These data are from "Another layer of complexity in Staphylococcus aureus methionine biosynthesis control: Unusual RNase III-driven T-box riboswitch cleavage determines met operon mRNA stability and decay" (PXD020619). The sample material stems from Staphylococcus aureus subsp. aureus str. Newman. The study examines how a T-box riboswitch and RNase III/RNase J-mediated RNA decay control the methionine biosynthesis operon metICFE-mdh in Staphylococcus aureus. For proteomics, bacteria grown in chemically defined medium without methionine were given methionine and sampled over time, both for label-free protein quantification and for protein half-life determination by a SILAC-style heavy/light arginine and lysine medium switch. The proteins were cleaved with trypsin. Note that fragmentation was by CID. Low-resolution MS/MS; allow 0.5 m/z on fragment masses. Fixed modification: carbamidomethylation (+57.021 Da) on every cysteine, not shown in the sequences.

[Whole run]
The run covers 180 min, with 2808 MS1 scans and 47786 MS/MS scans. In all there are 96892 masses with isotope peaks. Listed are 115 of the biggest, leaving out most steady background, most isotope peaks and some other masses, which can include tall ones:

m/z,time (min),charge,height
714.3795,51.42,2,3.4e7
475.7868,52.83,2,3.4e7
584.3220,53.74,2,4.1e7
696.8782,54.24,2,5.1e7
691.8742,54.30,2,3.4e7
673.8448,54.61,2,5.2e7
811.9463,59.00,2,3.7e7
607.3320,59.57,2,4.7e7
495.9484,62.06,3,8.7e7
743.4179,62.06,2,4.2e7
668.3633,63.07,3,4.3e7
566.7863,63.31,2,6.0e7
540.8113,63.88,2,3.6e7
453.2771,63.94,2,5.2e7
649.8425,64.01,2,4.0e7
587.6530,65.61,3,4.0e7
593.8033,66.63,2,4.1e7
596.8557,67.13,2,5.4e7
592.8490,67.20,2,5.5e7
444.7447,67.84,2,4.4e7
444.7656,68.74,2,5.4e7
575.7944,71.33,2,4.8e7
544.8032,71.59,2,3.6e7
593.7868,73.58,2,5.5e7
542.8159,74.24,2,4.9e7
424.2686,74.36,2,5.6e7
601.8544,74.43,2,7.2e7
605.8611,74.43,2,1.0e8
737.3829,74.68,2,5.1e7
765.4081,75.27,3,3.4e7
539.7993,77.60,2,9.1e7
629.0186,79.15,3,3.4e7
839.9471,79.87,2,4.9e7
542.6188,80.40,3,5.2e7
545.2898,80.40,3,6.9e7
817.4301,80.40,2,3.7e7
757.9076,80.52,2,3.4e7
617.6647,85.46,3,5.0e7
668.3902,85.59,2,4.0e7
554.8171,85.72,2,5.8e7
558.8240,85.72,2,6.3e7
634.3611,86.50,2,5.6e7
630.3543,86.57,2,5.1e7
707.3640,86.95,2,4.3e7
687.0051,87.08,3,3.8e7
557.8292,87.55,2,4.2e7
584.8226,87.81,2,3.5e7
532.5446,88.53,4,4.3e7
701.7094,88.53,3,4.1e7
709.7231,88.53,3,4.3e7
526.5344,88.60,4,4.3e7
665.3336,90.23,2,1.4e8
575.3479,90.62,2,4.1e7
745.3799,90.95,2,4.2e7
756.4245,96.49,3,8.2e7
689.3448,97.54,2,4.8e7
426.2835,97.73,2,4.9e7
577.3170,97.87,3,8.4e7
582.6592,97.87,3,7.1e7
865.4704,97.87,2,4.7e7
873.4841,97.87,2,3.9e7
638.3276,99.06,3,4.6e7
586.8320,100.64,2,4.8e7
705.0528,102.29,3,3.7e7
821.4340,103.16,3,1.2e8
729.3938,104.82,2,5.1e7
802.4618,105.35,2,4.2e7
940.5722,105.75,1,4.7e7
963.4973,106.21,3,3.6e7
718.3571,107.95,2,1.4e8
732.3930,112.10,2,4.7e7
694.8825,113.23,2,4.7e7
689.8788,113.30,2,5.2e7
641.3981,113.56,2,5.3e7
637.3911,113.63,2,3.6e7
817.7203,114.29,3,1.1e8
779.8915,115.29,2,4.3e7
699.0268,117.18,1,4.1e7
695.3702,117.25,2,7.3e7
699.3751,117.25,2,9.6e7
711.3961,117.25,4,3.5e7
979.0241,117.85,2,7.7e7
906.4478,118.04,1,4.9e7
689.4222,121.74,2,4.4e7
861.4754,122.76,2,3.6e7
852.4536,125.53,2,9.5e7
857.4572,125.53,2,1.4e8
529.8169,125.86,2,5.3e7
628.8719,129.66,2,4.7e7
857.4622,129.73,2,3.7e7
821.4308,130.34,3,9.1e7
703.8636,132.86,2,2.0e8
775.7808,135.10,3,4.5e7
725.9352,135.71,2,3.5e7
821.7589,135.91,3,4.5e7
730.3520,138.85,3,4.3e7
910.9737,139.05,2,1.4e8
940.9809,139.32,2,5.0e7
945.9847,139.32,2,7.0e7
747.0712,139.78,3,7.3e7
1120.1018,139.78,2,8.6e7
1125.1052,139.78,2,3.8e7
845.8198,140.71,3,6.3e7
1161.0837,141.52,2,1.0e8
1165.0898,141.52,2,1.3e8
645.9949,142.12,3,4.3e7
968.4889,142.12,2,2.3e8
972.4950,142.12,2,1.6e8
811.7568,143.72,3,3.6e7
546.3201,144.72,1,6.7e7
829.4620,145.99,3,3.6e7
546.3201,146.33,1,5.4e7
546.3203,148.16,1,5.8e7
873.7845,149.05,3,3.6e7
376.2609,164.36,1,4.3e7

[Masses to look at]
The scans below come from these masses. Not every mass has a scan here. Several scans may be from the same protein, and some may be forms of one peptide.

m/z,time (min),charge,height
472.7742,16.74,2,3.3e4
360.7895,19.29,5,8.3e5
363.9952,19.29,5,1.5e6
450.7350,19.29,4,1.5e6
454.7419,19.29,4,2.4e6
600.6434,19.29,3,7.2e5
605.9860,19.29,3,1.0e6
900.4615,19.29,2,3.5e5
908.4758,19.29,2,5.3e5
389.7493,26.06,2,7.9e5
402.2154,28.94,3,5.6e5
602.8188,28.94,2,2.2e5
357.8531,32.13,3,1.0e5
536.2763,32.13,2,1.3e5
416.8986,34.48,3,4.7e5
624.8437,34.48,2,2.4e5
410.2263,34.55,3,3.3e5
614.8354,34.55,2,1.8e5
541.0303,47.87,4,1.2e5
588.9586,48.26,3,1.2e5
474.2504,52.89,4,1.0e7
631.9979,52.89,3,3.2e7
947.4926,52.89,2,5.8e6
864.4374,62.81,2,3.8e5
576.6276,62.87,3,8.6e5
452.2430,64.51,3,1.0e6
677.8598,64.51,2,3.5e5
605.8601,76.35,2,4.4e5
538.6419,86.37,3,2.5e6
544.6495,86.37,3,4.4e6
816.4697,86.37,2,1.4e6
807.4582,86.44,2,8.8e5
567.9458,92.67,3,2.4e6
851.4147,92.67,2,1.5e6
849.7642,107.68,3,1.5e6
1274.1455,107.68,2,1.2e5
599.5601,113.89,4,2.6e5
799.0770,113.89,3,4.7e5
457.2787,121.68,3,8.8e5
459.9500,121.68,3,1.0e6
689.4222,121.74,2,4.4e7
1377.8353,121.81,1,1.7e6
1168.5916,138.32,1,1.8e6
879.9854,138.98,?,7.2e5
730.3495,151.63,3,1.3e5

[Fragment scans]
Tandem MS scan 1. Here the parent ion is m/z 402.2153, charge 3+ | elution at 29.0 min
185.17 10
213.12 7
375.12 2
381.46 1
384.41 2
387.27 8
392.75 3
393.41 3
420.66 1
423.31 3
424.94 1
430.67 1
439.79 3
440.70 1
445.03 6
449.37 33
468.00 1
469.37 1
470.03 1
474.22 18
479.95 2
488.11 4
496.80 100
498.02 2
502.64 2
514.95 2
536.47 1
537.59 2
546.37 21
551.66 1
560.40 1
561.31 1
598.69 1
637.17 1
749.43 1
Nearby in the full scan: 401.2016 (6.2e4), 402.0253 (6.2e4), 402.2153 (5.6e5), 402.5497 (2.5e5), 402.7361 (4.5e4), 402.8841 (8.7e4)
Candidate sequences:
1. IVNEVDHVNR[Label:13C(6)15N(4)] | confident
Source protein: GMP synthase [glutamine-hydrolyzing] (guaA, A6QE71)
Peak assignments: 185.17 (y1), 213.12 (b2), 375.12 (y6 2+), 439.79 (y7 2+), 496.80 (y8 2+), 546.37 (y9 2+)

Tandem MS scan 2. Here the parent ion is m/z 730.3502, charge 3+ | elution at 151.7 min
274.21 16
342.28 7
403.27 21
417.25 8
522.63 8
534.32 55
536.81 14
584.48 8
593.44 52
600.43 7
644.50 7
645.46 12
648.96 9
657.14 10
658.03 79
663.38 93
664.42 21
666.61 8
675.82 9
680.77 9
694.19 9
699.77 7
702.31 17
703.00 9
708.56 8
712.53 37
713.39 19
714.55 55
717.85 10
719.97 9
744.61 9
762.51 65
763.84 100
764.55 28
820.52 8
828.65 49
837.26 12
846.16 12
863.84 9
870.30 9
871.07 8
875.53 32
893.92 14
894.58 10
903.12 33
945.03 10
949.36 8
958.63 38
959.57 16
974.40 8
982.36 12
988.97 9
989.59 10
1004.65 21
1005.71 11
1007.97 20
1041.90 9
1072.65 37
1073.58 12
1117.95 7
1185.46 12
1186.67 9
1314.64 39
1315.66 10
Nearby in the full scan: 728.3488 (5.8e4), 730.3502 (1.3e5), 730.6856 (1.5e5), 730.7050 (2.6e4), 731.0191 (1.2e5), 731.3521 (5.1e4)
Candidate sequences:
1. [Delta:H(2)C(2)]-VDMVDDEELLELVEMEVR | possible
Source protein: Elongation factor Tu (tuf, A6QEK0), if the peptide is right
Peak assignments: 274.21 (y2), 403.27 (y3), 534.32 (y4), 536.81 (b9 2+), 584.48 (b10-H2O 2+), 593.44 (b10 2+), 648.96 (b11-H2O 2+), 658.03 (b11 2+), 663.38 (y5), 664.42 (y5 iso1), 680.77 (y11 2+), 714.55 (b12 2+), 762.51 (y6), 763.84 (b13 2+), 828.65 (b14 2+), 875.53 (y7), 893.92 (b15 2+), 958.63 (b16 2+), 1004.65 (y8), 1005.71 (y8 iso1), 1007.97 (b17 2+), 1072.65 (b9), 1073.58 (b9 iso1), 1185.46 (b10), 1314.64 (b11), 1315.66 (b11 iso1)

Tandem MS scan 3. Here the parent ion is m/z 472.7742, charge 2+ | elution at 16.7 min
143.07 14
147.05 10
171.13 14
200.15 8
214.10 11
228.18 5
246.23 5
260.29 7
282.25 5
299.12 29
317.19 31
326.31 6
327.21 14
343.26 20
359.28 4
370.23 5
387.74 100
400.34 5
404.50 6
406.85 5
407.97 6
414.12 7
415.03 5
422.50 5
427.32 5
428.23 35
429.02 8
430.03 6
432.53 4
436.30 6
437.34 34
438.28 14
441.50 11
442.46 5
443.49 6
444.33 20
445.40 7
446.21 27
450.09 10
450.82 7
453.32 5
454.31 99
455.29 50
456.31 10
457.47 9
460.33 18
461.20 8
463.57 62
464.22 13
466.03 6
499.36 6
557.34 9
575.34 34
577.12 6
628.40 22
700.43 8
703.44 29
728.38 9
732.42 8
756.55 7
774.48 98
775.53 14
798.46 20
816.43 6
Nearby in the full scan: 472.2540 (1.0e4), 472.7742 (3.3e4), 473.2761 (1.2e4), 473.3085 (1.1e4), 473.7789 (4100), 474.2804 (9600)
Candidate sequences:
1. AVAKEEGLK | confident
Source protein: Amino acid ABC transporter, amino acid-binding protein (NWMN_2313, A0A0H3KAB2)
Peak assignments: 143.07 (a2), 147.05 (y1), 171.13 (b2), 214.10 (a3), 260.29 (y2), 317.19 (y3), 343.26 (b7 2+ or y6-H2O 2+), 370.23 (b4), 387.74 (y7 2+), 437.34 (y8 2+), 446.21 (y4), 463.57 (p-H2O 2+), 499.36 (b5), 557.34 (y5-H2O), 575.34 (y5), 628.40 (b6), 703.44 (y6), 756.55 (y7-H2O), 774.48 (y7), 775.53 (y7 iso1), 798.46 (b8)

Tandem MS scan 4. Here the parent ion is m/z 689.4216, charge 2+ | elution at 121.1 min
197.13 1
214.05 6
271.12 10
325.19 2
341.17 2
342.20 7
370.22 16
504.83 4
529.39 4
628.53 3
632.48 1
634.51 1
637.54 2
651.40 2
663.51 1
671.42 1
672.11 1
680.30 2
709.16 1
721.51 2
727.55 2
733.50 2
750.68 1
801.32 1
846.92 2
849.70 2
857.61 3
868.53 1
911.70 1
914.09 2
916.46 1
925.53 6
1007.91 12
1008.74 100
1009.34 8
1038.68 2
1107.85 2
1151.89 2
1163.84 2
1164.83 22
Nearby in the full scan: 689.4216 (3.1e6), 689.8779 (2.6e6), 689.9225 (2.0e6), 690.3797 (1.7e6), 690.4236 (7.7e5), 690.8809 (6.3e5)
Candidate sequences:
1. NVGVPALVVFLNK[Label:13C(6)15N(2)] | confident
Source protein: Elongation factor Tu (tuf, A6QEK0)
Peak assignments: 214.05 (b2), 271.12 (b3), 342.20 (a4), 370.22 (b4), 504.83 (y9 2+), 529.39 (y4), 628.53 (y5), 727.55 (y6), 1008.74 (y9), 1107.85 (y10), 1164.83 (y11)

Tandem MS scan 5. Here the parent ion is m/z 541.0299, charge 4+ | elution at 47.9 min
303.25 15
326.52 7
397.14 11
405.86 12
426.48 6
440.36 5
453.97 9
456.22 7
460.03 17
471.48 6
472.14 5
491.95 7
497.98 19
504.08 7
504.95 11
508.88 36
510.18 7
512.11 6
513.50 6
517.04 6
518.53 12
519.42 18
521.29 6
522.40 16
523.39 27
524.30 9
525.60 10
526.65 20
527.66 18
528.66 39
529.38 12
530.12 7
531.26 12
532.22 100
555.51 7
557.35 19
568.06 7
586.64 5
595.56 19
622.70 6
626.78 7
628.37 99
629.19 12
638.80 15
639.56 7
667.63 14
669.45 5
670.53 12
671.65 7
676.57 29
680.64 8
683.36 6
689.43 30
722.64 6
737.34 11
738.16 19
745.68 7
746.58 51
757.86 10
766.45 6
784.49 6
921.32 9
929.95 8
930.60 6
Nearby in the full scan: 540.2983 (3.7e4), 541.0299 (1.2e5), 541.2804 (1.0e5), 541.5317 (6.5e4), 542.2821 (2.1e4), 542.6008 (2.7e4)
Candidate sequences:
1. ERGITINTSHIEYQTDKR | confident
Source protein: Elongation factor Tu (tuf, A6QEK0)
Peak assignments: 303.25 (y2), 405.86 (y6 2+), 456.22 (b4), 519.42 (y4), 555.51 (b10 2+), 557.35 (b5), 595.56 (y9 2+), 638.80 (y10 2+), 667.63 (b12-H2O 2+), 670.53 (b6), 671.65 (b6 iso1), 676.57 (b12 2+), 689.43 (y11 2+), 746.58 (y12 2+), 757.86 (b13 2+), 766.45 (b7-H2O), 784.49 (b7)

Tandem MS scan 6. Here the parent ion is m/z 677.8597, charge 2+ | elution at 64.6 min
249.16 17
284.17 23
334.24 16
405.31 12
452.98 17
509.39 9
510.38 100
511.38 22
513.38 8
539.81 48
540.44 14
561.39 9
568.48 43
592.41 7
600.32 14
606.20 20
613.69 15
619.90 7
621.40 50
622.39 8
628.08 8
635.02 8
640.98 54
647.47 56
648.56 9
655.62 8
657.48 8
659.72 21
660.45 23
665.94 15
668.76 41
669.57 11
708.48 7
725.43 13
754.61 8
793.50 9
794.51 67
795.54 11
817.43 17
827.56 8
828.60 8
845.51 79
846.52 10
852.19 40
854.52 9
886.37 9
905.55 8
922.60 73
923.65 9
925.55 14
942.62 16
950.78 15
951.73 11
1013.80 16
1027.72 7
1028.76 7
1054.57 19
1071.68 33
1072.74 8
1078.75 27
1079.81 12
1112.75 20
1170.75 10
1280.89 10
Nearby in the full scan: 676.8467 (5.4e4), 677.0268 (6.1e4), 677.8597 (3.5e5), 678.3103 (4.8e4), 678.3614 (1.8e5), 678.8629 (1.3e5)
Candidate sequences:
1. IYGVQFHPEVR[Label:13C(6)15N(4)] | confident
Source protein: GMP synthase [glutamine-hydrolyzing] (guaA, A6QE71)
Peak assignments: 284.17 (y2), 334.24 (b3), 405.31 (a4), 510.38 (y4), 539.81 (y9 2+), 561.39 (b5), 621.40 (y10 2+), 647.47 (y5), 648.56 (y5 iso1), 668.76 (p-H2O 2+), 708.48 (b6), 794.51 (y6), 795.54 (y6 iso1), 827.56 (b7-H2O), 845.51 (b7), 846.52 (b7 iso1), 905.55 (y7-NH3), 922.60 (y7), 923.65 (y7 iso1), 925.55 (b8-NH3), 942.62 (b8), 1054.57 (b9-NH3), 1071.68 (b9), 1072.74 (b9 iso1), 1078.75 (y9), 1079.81 (y9 iso1), 1170.75 (b10)

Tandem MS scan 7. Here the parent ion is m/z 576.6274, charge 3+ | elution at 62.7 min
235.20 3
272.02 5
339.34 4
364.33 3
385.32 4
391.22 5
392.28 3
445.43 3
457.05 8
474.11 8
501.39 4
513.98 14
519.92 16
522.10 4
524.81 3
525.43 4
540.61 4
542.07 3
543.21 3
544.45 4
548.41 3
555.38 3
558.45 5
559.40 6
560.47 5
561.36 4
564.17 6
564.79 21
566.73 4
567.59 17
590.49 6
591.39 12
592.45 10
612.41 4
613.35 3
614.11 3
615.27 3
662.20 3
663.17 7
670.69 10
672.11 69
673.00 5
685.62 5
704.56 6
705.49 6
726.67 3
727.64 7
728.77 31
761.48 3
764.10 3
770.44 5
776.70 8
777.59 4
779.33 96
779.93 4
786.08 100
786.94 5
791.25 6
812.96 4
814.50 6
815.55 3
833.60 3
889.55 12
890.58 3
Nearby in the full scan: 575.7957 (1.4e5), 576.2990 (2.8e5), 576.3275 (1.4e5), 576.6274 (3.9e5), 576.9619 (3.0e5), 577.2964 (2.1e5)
Candidate sequences:
1. GITINTSHIEYQTDK[Label:13C(6)15N(2)] | confident
Source protein: Elongation factor Tu (tuf, A6QEK0)
Peak assignments: 272.02 (b3), 385.32 (b4), 513.98 (y13-H2O 3+), 519.92 (y13 3+), 564.79 (y9 2+), 670.69 (b12-H2O 2+ or b12-NH3 2+), 672.11 (y11 2+), 728.77 (y12 2+), 779.33 (y13 2+)

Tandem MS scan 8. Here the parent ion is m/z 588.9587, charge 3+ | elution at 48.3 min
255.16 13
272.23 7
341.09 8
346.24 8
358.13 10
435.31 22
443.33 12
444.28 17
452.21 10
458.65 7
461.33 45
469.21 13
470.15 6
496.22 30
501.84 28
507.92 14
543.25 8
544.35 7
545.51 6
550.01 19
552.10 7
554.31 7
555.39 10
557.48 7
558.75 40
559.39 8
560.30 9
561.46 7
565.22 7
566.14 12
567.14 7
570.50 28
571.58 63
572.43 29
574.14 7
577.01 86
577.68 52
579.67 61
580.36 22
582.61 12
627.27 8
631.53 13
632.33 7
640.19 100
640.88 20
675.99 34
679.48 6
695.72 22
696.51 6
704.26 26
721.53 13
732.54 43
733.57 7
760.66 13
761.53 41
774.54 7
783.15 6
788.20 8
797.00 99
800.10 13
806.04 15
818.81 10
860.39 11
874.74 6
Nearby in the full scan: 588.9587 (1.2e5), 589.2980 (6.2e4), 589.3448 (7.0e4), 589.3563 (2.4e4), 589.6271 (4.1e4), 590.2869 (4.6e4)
Candidate sequences:
1. QDNQYNDR[Label:13C(6)15N(4)]PLNIEK[Label:13C(6)15N(2)] | confident
Source protein: Mannose-6-phosphate isomerase (manA1, A0A0H3K9U0)
Peak assignments: 341.09 (b3-NH3), 358.13 (b3), 444.28 (y7 2+), 469.21 (b4-NH3), 501.84 (y8 2+), 558.75 (y9 2+), 571.58 (b9 2+), 640.19 (y10 2+), 675.99 (b11-H2O 2+), 704.26 (y11 2+ or y6-NH3), 721.53 (y6), 732.54 (b12-H2O 2+), 761.53 (y12 2+), 797.00 (b13-H2O 2+), 806.04 (b13 2+), 818.81 (y13 2+)

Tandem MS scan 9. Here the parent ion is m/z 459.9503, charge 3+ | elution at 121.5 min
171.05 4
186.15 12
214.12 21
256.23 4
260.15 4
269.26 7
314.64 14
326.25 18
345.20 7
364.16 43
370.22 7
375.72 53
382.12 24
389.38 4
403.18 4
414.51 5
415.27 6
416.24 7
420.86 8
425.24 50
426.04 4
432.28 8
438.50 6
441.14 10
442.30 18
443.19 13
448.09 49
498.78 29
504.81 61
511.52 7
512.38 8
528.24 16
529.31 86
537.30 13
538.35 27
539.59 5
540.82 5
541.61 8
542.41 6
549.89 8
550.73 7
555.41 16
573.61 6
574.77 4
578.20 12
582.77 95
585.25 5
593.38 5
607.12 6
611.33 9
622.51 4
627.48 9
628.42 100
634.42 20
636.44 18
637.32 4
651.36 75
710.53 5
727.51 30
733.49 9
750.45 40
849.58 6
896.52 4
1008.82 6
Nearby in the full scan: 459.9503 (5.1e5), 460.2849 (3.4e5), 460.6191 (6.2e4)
Same neutral mass as scan 4, in a different charge state and at about the same time. Recurring here: scan 4's b2, b4, y4, y5, y6 and y9 2+.
Candidate sequences:
1. NVGVPALVVFLNK[Label:13C(6)15N(2)] | confident
Source protein: Elongation factor Tu (tuf, A6QEK0)
Peak assignments: 186.15 (a2), 214.12 (b2), 269.26 (y2), 314.64 (y5 2+), 326.25 (b7 2+), 364.16 (y6 2+ or y3-H2O), 370.22 (b4), 375.72 (b8 2+), 382.12 (y3), 416.24 (b9-H2O 2+), 420.86 (y7 2+), 425.24 (b9 2+), 498.78 (b10 2+), 504.81 (y9 2+), 512.38 (y4-NH3), 529.31 (y4), 538.35 (b6), 555.41 (b11 2+), 582.77 (y11 2+), 611.33 (y5-NH3), 628.42 (y5), 651.36 (b7), 727.51 (y6), 750.45 (b8), 849.58 (b9)

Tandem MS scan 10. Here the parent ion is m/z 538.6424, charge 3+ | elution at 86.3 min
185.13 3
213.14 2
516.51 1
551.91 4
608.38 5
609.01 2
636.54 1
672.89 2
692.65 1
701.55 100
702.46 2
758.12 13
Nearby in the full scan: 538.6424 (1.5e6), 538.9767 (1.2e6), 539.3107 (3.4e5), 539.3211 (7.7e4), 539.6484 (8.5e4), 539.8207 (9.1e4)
Candidate sequences:
1. VLGEITEDKLEIVR | probable
Source protein: GMP synthase [glutamine-hydrolyzing] (guaA, A6QE71)
Peak assignments: 185.13 (a2), 213.14 (b2), 551.91 (y9 2+), 608.38 (y10 2+), 701.55 (y12 2+), 758.12 (y13 2+)

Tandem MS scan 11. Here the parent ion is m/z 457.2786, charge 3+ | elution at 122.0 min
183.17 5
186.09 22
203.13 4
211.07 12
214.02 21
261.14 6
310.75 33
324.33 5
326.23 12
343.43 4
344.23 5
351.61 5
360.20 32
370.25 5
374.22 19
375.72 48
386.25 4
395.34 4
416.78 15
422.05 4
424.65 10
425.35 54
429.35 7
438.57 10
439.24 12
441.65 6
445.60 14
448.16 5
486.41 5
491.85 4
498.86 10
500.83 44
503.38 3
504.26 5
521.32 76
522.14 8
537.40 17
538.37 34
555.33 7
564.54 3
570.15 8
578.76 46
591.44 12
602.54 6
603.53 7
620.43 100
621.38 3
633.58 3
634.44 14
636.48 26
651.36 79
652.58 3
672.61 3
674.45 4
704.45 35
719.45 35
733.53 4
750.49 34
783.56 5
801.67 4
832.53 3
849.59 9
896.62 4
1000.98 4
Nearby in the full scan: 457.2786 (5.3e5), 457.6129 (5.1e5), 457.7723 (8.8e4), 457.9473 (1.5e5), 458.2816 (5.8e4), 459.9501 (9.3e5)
Against scan 4, this peptide measures about 8.01 Da lighter. Recurring here: that scan's b2 and b4. Moved by the same mass, divided by the ion's charge: scan 4's y4 to 521.32, y5 to 620.43, y6 to 719.45, y9 2+ to 500.83.
Candidate sequences:
1. NVGVPALVVFLNK | confident
Source protein: Elongation factor Tu (tuf, A6QEK0)
Peak assignments: 186.09 (a2), 214.02 (b2), 310.75 (y5 2+), 326.23 (b7 2+), 360.20 (y6 2+), 370.25 (b4), 374.22 (y3), 375.72 (b8 2+), 416.78 (y7 2+), 425.35 (b9 2+), 439.24 (a5), 498.86 (b10 2+), 500.83 (y9 2+), 503.38 (y4-H2O), 504.26 (y4-NH3), 521.32 (y4), 522.14 (y4 iso1), 538.37 (b6), 555.33 (b11 2+), 578.76 (y11 2+), 620.43 (y5), 621.38 (y5 iso1), 651.36 (b7), 719.45 (y6), 750.49 (b8), 832.53 (y7), 849.59 (b9)

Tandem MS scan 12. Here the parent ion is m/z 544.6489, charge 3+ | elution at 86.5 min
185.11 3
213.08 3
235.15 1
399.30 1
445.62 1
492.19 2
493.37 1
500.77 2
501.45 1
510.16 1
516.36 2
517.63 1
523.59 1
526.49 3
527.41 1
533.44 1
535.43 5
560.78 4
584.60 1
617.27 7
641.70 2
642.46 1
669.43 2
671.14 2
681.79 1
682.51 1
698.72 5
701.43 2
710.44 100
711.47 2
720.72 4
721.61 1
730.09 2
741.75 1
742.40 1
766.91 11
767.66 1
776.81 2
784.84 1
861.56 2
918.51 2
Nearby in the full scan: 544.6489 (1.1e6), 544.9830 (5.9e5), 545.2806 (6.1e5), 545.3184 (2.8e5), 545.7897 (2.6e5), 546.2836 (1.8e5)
Compared with scan 10, the neutral mass is about 18.02 Da heavier. Shared peaks include scan 10's b2. Shifted by that mass, divided by the ion's charge: that scan's y9 2+ to 560.78, y10 2+ to 617.27, y12 2+ to 710.44, y13 2+ to 766.91.
Candidate sequences:
1. VLGEITEDK[Label:13C(6)15N(2)]LEIVR[Label:13C(6)15N(4)] | confident
Source protein: GMP synthase [glutamine-hydrolyzing] (guaA, A6QE71)
Peak assignments: 213.08 (b2), 526.49 (y4), 527.41 (y4 iso1), 560.78 (y9 2+), 617.27 (y10 2+), 701.43 (y12-H2O 2+), 710.44 (y12 2+), 766.91 (y13 2+)

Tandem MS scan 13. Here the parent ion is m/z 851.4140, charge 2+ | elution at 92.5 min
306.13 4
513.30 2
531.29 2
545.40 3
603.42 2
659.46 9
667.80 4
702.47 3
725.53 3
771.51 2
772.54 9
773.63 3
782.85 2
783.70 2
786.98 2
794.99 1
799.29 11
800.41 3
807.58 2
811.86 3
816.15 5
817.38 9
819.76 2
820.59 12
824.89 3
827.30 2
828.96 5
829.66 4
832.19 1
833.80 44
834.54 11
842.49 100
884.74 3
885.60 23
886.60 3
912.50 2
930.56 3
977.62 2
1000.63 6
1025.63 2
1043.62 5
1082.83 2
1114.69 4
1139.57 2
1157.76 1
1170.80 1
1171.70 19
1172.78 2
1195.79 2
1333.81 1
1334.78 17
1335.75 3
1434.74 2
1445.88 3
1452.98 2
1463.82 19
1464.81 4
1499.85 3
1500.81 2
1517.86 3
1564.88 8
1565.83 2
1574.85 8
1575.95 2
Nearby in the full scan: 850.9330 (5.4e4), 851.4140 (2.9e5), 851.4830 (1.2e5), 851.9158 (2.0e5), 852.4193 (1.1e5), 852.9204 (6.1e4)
Candidate sequences:
1. HTEYGNDLLNNFVR[Label:13C(6)15N(4)] | confident
Source protein: GMP synthase [glutamine-hydrolyzing] (guaA, A6QE71)
Peak assignments: 513.30 (b4-H2O), 531.29 (b4), 545.40 (y4), 659.46 (y5), 702.47 (b6), 772.54 (y6), 773.63 (y6 iso1), 799.29 (b7-H2O), 817.38 (b7), 842.49 (p-H2O 2+), 885.60 (y7), 886.60 (y7 iso1), 912.50 (b8-H2O), 930.56 (b8), 1000.63 (y8), 1043.62 (b9), 1114.69 (y9), 1139.57 (b10-H2O), 1171.70 (y10), 1172.78 (y10 iso1), 1334.78 (y11), 1335.75 (y11 iso1), 1445.88 (y12-H2O), 1463.82 (y12), 1464.81 (y12 iso1), 1499.85 (b13-H2O), 1517.86 (b13), 1564.88 (y13), 1565.83 (y13 iso1)

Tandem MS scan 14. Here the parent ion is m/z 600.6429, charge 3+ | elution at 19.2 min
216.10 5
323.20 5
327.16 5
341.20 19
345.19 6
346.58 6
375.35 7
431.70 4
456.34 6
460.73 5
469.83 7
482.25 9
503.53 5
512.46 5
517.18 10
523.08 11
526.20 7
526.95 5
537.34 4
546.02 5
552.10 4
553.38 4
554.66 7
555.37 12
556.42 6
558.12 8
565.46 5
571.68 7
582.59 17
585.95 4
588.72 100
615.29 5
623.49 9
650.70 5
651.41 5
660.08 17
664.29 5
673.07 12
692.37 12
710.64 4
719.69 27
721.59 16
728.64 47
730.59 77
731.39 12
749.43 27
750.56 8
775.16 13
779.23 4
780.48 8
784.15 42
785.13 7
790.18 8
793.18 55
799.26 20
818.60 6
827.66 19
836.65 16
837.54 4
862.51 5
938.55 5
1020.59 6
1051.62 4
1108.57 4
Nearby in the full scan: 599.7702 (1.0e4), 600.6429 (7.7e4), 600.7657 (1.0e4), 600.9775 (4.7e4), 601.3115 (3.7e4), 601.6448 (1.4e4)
Candidate sequences:
1. SKEHANIGTIGHVDHGK | confident
Source protein: Elongation factor Tu (tuf, A6QEK0)
Peak assignments: 216.10 (b2), 323.20 (y3-H2O), 327.16 (b3-H2O), 341.20 (y3), 345.19 (b3), 375.35 (y7 2+), 431.70 (y8 2+), 456.34 (y4), 469.83 (b9 2+), 482.25 (b4 or y9 2+), 526.20 (b10 2+), 537.34 (y5-H2O), 553.38 (b5), 555.37 (y5), 623.49 (b12 2+), 660.08 (y13 2+), 673.07 (b13 2+), 692.37 (y6), 721.59 (b14-H2O 2+), 728.64 (y14 2+), 730.59 (b14 2+), 749.43 (y7), 750.56 (y7 iso1), 780.48 (b7), 784.15 (y15-H2O 2+), 790.18 (b15-H2O 2+), 793.18 (y15 2+), 799.26 (b15 2+), 827.66 (b16 2+), 862.51 (y8), 938.55 (b9), 1020.59 (y10), 1051.62 (b10), 1108.57 (b11)

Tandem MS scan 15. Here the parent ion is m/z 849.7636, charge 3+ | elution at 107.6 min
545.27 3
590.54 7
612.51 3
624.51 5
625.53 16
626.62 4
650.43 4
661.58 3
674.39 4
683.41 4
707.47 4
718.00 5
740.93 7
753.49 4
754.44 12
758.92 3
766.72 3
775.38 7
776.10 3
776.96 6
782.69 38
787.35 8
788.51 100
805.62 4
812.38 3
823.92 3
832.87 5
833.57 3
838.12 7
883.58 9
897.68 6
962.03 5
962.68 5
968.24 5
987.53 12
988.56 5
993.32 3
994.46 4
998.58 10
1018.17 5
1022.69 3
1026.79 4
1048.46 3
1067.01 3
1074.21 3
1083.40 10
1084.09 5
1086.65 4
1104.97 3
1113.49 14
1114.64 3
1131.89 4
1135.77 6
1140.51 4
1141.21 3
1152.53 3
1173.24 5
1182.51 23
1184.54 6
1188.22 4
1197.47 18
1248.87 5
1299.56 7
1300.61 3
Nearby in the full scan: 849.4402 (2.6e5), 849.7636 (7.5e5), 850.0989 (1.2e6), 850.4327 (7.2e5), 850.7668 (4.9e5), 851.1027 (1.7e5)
Candidate sequences:
1. IAPTIQK[Label:13C(6)15N(2)]FDILDADDEEDQNLK[Label:13C(6)15N(2)] | confident
Source protein: Probable DNA-directed RNA polymerase subunit delta (rpoE, A6QIX2)
Peak assignments: 624.51 (b6), 625.53 (y5), 626.62 (y5 iso1), 650.43 (y11 2+), 754.44 (y6), 782.69 (y20-H2O 3+), 788.51 (y20 3+), 883.58 (y7), 998.58 (y8), 1022.69 (b9), 1083.40 (y18 2+ or b19 2+), 1113.49 (y9), 1114.64 (y9 iso1), 1135.77 (b10), 1182.51 (y20 2+), 1184.54 (y10), 1197.47 (b21 2+), 1248.87 (b11), 1299.56 (y11), 1300.61 (y11 iso1)

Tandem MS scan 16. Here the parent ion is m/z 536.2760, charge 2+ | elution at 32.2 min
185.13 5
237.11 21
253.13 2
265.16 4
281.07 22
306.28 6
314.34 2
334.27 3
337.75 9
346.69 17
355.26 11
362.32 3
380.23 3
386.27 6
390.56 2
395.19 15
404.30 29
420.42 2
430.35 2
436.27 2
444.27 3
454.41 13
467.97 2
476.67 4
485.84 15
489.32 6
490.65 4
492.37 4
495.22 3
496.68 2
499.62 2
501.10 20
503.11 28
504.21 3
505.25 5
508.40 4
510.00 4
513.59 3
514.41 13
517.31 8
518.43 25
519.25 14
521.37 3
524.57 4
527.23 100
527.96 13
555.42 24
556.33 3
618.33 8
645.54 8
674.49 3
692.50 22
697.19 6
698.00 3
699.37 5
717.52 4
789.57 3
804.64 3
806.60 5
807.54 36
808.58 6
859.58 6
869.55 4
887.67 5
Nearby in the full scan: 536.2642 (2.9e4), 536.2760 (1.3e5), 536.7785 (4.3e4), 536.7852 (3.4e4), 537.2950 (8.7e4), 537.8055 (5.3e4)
Candidate sequences:
1. TYDHTVGIR[Label:13C(6)15N(4)] | confident
Source protein: GMP synthase [glutamine-hydrolyzing] (guaA, A6QE71)
Peak assignments: 185.13 (y1), 237.11 (a2), 265.16 (b2), 337.75 (y6-H2O 2+), 355.26 (y3), 362.32 (b3-H2O), 380.23 (b3), 404.30 (y7 2+), 454.41 (y4), 485.84 (y8 2+), 489.32 (a4), 517.31 (b4), 527.23 (p-H2O 2+), 555.42 (y5), 556.33 (y5 iso1), 618.33 (b5), 674.49 (y6-H2O), 692.50 (y6), 699.37 (b6-H2O), 717.52 (b6), 789.57 (y7-H2O), 807.54 (y7), 808.58 (y7 iso1), 869.55 (b8-H2O)

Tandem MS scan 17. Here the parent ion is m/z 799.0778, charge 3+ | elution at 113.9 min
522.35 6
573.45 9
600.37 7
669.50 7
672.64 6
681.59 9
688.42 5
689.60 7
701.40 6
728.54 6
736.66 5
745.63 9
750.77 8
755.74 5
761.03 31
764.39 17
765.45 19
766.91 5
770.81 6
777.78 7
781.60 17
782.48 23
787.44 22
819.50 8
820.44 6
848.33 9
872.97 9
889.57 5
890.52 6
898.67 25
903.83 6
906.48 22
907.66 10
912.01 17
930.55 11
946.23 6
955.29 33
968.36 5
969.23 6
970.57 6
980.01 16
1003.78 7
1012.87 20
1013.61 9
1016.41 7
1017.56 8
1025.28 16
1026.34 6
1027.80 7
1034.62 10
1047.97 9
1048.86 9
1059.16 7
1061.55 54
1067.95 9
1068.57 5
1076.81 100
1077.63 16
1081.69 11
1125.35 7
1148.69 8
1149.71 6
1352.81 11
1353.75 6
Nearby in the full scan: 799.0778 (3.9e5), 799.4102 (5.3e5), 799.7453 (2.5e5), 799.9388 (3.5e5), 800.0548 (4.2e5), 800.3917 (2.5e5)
Candidate sequences:
1. DKGADITKVDGFNQSMDLLLSK | confident
Source protein: Amino acid ABC transporter, amino acid-binding protein (NWMN_2313, A0A0H3KAB2)
Peak assignments: 522.35 (b10 2+), 573.45 (y5), 600.37 (b6), 681.59 (b13 2+), 688.42 (y6), 701.40 (b7), 745.63 (b14 2+), 761.03 (y21 3+), 819.50 (y7), 848.33 (y15 2+), 898.67 (y16 2+), 906.48 (y8), 907.66 (y8 iso1), 912.01 (b17 2+), 955.29 (y17 2+), 1012.87 (y18 2+), 1017.56 (y9-NH3), 1025.28 (b19 2+), 1034.62 (y9), 1047.97 (y19 2+), 1076.81 (y20 2+), 1081.69 (b20 2+), 1125.35 (b21 2+), 1148.69 (y10), 1149.71 (y10 iso1), 1352.81 (y12), 1353.75 (y12 iso1)

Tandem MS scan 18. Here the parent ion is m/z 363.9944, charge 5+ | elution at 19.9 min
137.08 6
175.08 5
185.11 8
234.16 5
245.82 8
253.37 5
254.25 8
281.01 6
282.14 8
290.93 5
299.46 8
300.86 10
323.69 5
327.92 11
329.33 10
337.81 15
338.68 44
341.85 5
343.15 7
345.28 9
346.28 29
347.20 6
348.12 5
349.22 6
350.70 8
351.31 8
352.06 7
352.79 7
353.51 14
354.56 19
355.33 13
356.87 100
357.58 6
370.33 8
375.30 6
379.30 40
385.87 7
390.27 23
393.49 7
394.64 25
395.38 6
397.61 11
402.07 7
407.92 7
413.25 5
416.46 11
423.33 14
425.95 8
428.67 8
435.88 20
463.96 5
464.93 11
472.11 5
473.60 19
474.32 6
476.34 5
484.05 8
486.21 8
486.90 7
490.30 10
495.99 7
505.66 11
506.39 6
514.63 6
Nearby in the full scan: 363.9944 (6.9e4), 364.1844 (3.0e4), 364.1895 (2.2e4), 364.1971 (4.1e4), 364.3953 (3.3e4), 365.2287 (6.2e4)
Candidate sequences:
1. SK[Label:13C(6)15N(2)]EHANIGTIGHVDHGK[Label:13C(6)15N(2)] | confident
Source protein: Elongation factor Tu (tuf, A6QEK0)
Peak assignments: 349.22 (y3), 379.30 (y7 2+), 423.33 (b8 2+), 435.88 (y8 2+), 486.21 (y9 2+), 490.30 (b4)

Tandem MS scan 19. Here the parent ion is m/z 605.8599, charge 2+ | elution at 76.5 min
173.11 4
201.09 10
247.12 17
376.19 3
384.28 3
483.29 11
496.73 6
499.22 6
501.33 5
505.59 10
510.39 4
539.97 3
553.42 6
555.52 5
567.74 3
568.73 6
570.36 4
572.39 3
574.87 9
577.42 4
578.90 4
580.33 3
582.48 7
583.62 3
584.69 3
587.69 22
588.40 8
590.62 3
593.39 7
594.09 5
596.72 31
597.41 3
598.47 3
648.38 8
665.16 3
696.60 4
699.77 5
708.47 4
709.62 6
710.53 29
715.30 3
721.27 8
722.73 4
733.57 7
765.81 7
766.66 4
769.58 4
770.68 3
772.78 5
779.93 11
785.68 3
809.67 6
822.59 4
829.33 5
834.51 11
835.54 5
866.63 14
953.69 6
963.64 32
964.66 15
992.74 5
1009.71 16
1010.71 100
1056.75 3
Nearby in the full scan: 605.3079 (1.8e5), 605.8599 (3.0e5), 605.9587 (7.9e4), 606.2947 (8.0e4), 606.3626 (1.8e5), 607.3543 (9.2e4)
Candidate sequences:
1. TVGSGVVTEIIK[Label:13C(6)15N(2)] | confident
Source protein: Elongation factor Tu (tuf, A6QEK0)
Peak assignments: 173.11 (a2), 201.09 (b2), 384.28 (b5-H2O), 483.29 (b6-H2O), 501.33 (b6), 510.39 (y4), 572.39 (a7), 582.48 (b7-H2O), 583.62 (b7-H2O iso1), 593.39 (y5-H2O), 596.72 (p-H2O 2+), 710.53 (y6), 809.67 (y7), 866.63 (y8), 953.69 (y9), 992.74 (y10-H2O), 1010.71 (y10), 1056.75 (b11)

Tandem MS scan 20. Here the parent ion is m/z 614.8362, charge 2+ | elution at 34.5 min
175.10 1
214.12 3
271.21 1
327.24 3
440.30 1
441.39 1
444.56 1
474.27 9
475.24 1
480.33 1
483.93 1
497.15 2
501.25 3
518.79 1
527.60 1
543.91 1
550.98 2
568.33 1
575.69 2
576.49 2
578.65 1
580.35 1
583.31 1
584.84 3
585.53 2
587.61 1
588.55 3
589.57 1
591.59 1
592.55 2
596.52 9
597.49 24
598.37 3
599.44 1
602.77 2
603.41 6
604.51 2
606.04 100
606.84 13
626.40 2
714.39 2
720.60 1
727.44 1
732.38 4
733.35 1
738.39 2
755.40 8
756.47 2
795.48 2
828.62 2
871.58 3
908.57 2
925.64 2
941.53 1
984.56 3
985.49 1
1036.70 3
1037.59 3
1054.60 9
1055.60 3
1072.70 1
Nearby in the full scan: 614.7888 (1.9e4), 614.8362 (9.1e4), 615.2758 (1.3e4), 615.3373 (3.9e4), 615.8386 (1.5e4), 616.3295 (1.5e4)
Candidate sequences:
1. QVIREEGLER | confident
Source protein: GMP synthase [glutamine-hydrolyzing] (guaA, A6QE71)
Peak assignments: 474.27 (y4), 475.24 (y4 iso1), 501.25 (y8 2+), 603.41 (y5), 604.51 (y5 iso1), 606.04 (p-H2O 2+), 626.40 (b5), 714.39 (y6-H2O), 732.38 (y6), 733.35 (y6 iso1), 738.39 (b6-NH3), 755.40 (b6), 756.47 (b6 iso1), 871.58 (y7-NH3), 984.56 (y8-NH3), 985.49 (y8-NH3 iso1), 1036.70 (b9-H2O), 1037.59 (b9-NH3), 1054.60 (b9), 1055.60 (b9 iso1)

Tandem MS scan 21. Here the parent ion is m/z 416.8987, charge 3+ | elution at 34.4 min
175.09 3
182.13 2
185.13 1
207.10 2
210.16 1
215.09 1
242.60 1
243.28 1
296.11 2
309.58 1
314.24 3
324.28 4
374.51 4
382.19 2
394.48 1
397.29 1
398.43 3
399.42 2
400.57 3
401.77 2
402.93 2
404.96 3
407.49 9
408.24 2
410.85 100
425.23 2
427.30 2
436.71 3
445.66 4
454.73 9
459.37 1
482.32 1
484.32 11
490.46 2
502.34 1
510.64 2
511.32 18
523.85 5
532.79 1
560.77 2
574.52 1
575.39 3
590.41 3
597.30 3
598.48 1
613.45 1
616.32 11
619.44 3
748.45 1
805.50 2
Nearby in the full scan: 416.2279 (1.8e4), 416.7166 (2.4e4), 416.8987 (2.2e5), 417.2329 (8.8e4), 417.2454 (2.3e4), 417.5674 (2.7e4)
Candidate sequences:
1. QVIR[Label:13C(6)15N(4)]EEGLER[Label:13C(6)15N(4)] | confident
Source protein: GMP synthase [glutamine-hydrolyzing] (guaA, A6QE71)
Peak assignments: 296.11 (y2-H2O), 314.24 (y2), 324.28 (b3-NH3), 410.85 (p-H2O 3+), 454.73 (y7 2+), 484.32 (y4), 511.32 (y8 2+)

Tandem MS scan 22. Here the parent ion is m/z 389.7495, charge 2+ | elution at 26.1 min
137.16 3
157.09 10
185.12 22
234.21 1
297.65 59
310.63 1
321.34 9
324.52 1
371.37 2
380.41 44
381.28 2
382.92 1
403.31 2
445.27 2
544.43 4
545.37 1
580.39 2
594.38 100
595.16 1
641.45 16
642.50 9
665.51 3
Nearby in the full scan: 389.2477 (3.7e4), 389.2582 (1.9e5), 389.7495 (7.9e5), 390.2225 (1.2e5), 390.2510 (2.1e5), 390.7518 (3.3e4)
Candidate sequences:
1. IAPTIQK[Label:13C(6)15N(2)] | probable
Source protein: Probable DNA-directed RNA polymerase subunit delta (rpoE, A6QIX2)
Peak assignments: 137.16 (y1-H2O), 157.09 (a2), 185.12 (b2), 297.65 (y5 2+), 380.41 (p-H2O 2+), 594.38 (y5), 665.51 (y6)

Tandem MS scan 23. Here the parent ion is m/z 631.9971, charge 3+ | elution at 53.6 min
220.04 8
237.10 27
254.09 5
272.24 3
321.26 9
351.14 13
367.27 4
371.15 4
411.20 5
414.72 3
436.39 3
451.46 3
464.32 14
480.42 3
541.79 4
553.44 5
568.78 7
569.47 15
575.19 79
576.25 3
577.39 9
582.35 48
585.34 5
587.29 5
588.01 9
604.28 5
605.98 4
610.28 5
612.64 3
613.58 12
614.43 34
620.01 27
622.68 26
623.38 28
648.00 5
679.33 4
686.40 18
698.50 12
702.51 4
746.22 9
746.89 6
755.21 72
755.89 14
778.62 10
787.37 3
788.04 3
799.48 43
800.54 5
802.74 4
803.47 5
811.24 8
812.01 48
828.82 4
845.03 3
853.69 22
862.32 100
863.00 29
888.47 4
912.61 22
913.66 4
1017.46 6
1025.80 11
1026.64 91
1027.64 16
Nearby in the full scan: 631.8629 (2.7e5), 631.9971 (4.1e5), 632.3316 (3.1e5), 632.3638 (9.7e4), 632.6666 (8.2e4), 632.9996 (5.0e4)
Against scan 7, this peptide measures about 166.11 Da heavier. Shared peaks include scan 7's b3. Shifted by that mass, divided by the ion's charge: scan 7's y9 2+ to 648.00 (y10 2+ here), y11 2+ to 755.21 (y12 2+ here), y12 2+ to 812.01 (y13 2+ here), y13 2+ to 862.32 (y14 2+ here).
Candidate sequences:
1. GITINTSHIEYQTDK[Label:13C(6)15N(2)]R[Label:13C(6)15N(4)] | confident
Source protein: Elongation factor Tu (tuf, A6QEK0)
Peak assignments: 254.09 (b3-H2O), 272.24 (b3), 321.26 (y2), 367.27 (b4-H2O), 436.39 (y3), 582.35 (b6-H2O), 604.28 (y9 2+), 648.00 (y10 2+), 679.33 (b12 2+), 698.50 (y11 2+), 755.21 (y12 2+), 778.62 (b14-H2O 2+), 787.37 (b14 2+), 812.01 (y13 2+), 862.32 (y14 2+)

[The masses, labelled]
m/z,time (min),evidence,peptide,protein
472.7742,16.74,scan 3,AVAKEEGLK,"Amino acid ABC transporter, amino acid-binding protein (A0A0H3KAB2)"
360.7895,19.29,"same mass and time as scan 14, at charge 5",SKEHANIGTIGHVDHGK,tuf
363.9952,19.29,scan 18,SK[Label:13C(6)15N(2)]EHANIGTIGHVDHGK[Label:13C(6)15N(2)],tuf
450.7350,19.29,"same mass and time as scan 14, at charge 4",SKEHANIGTIGHVDHGK,tuf
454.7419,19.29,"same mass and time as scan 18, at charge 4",SK[Label:13C(6)15N(2)]EHANIGTIGHVDHGK[Label:13C(6)15N(2)],tuf
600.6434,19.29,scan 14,SKEHANIGTIGHVDHGK,tuf
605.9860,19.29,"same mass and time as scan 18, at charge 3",SK[Label:13C(6)15N(2)]EHANIGTIGHVDHGK[Label:13C(6)15N(2)],tuf
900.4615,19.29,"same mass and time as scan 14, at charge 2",SKEHANIGTIGHVDHGK,tuf
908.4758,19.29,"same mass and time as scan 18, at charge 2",SK[Label:13C(6)15N(2)]EHANIGTIGHVDHGK[Label:13C(6)15N(2)],tuf
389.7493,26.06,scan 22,IAPTIQK[Label:13C(6)15N(2)],rpoE
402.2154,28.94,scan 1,IVNEVDHVNR[Label:13C(6)15N(4)],guaA
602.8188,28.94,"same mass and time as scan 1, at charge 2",IVNEVDHVNR[Label:13C(6)15N(4)],guaA
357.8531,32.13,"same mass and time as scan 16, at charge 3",TYDHTVGIR[Label:13C(6)15N(4)],guaA
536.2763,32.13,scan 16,TYDHTVGIR[Label:13C(6)15N(4)],guaA
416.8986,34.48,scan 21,QVIR[Label:13C(6)15N(4)]EEGLER[Label:13C(6)15N(4)],guaA
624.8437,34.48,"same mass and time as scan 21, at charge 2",QVIR[Label:13C(6)15N(4)]EEGLER[Label:13C(6)15N(4)],guaA
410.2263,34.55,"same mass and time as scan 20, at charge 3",QVIREEGLER,guaA
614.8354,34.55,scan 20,QVIREEGLER,guaA
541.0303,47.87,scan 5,ERGITINTSHIEYQTDKR,tuf
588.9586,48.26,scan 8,QDNQYNDR[Label:13C(6)15N(4)]PLNIEK[Label:13C(6)15N(2)],manA1
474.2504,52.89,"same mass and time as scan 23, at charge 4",GITINTSHIEYQTDK[Label:13C(6)15N(2)]R[Label:13C(6)15N(4)],tuf
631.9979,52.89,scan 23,GITINTSHIEYQTDK[Label:13C(6)15N(2)]R[Label:13C(6)15N(4)],tuf
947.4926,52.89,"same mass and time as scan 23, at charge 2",GITINTSHIEYQTDK[Label:13C(6)15N(2)]R[Label:13C(6)15N(4)],tuf
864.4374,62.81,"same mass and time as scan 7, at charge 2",GITINTSHIEYQTDK[Label:13C(6)15N(2)],tuf
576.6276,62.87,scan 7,GITINTSHIEYQTDK[Label:13C(6)15N(2)],tuf
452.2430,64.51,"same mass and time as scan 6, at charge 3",IYGVQFHPEVR[Label:13C(6)15N(4)],guaA
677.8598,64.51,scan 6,IYGVQFHPEVR[Label:13C(6)15N(4)],guaA
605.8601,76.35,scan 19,TVGSGVVTEIIK[Label:13C(6)15N(2)],tuf
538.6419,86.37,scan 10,VLGEITEDKLEIVR,guaA
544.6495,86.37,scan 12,VLGEITEDK[Label:13C(6)15N(2)]LEIVR[Label:13C(6)15N(4)],guaA
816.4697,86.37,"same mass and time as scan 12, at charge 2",VLGEITEDK[Label:13C(6)15N(2)]LEIVR[Label:13C(6)15N(4)],guaA
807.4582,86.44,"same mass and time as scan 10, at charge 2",VLGEITEDKLEIVR,guaA
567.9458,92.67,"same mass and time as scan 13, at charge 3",HTEYGNDLLNNFVR[Label:13C(6)15N(4)],guaA
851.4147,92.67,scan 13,HTEYGNDLLNNFVR[Label:13C(6)15N(4)],guaA
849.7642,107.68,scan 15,IAPTIQK[Label:13C(6)15N(2)]FDILDADDEEDQNLK[Label:13C(6)15N(2)],rpoE
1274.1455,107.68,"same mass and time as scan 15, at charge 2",IAPTIQK[Label:13C(6)15N(2)]FDILDADDEEDQNLK[Label:13C(6)15N(2)],rpoE
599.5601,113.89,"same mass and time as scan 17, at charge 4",DKGADITKVDGFNQSMDLLLSK,"Amino acid ABC transporter, amino acid-binding protein (A0A0H3KAB2)"
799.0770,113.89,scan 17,DKGADITKVDGFNQSMDLLLSK,"Amino acid ABC transporter, amino acid-binding protein (A0A0H3KAB2)"
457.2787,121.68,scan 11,NVGVPALVVFLNK,tuf
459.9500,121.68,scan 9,NVGVPALVVFLNK[Label:13C(6)15N(2)],tuf
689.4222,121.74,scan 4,NVGVPALVVFLNK[Label:13C(6)15N(2)],tuf
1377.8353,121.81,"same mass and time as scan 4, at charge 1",NVGVPALVVFLNK[Label:13C(6)15N(2)],tuf
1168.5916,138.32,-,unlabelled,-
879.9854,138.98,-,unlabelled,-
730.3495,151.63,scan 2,[Delta:H(2)C(2)]-VDMVDDEELLELVEMEVR (only a guess),"tuf, if the peptide is right"

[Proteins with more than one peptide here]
- Scans 1, 6, 10, 12, 13, 16, 20 and 21: 6 peptides of GMP synthase [glutamine-hydrolyzing] (guaA, A6QE71). These scans cover residues 166-190, 400-413, 421-430, 453-461 and 488-497 of its 513 residues.
- Scans 3 and 17: 2 peptides of Amino acid ABC transporter, amino acid-binding protein (NWMN_2313, A0A0H3KAB2). These scans cover residues 65-73 and 157-178 of its 259 residues.
- Scans 4, 5, 7, 9, 11, 14, 18, 19 and 23: 6 peptides of Elongation factor Tu (tuf, A6QEK0). These scans cover residues 9-25, 58-75, 125-137 and 383-394 of its 394 residues. Scan 2 may belong here too.
- Scans 15 and 22: 2 peptides of Probable DNA-directed RNA polymerase subunit delta (rpoE, A6QIX2). These scans cover residues 91-112 of its 176 residues.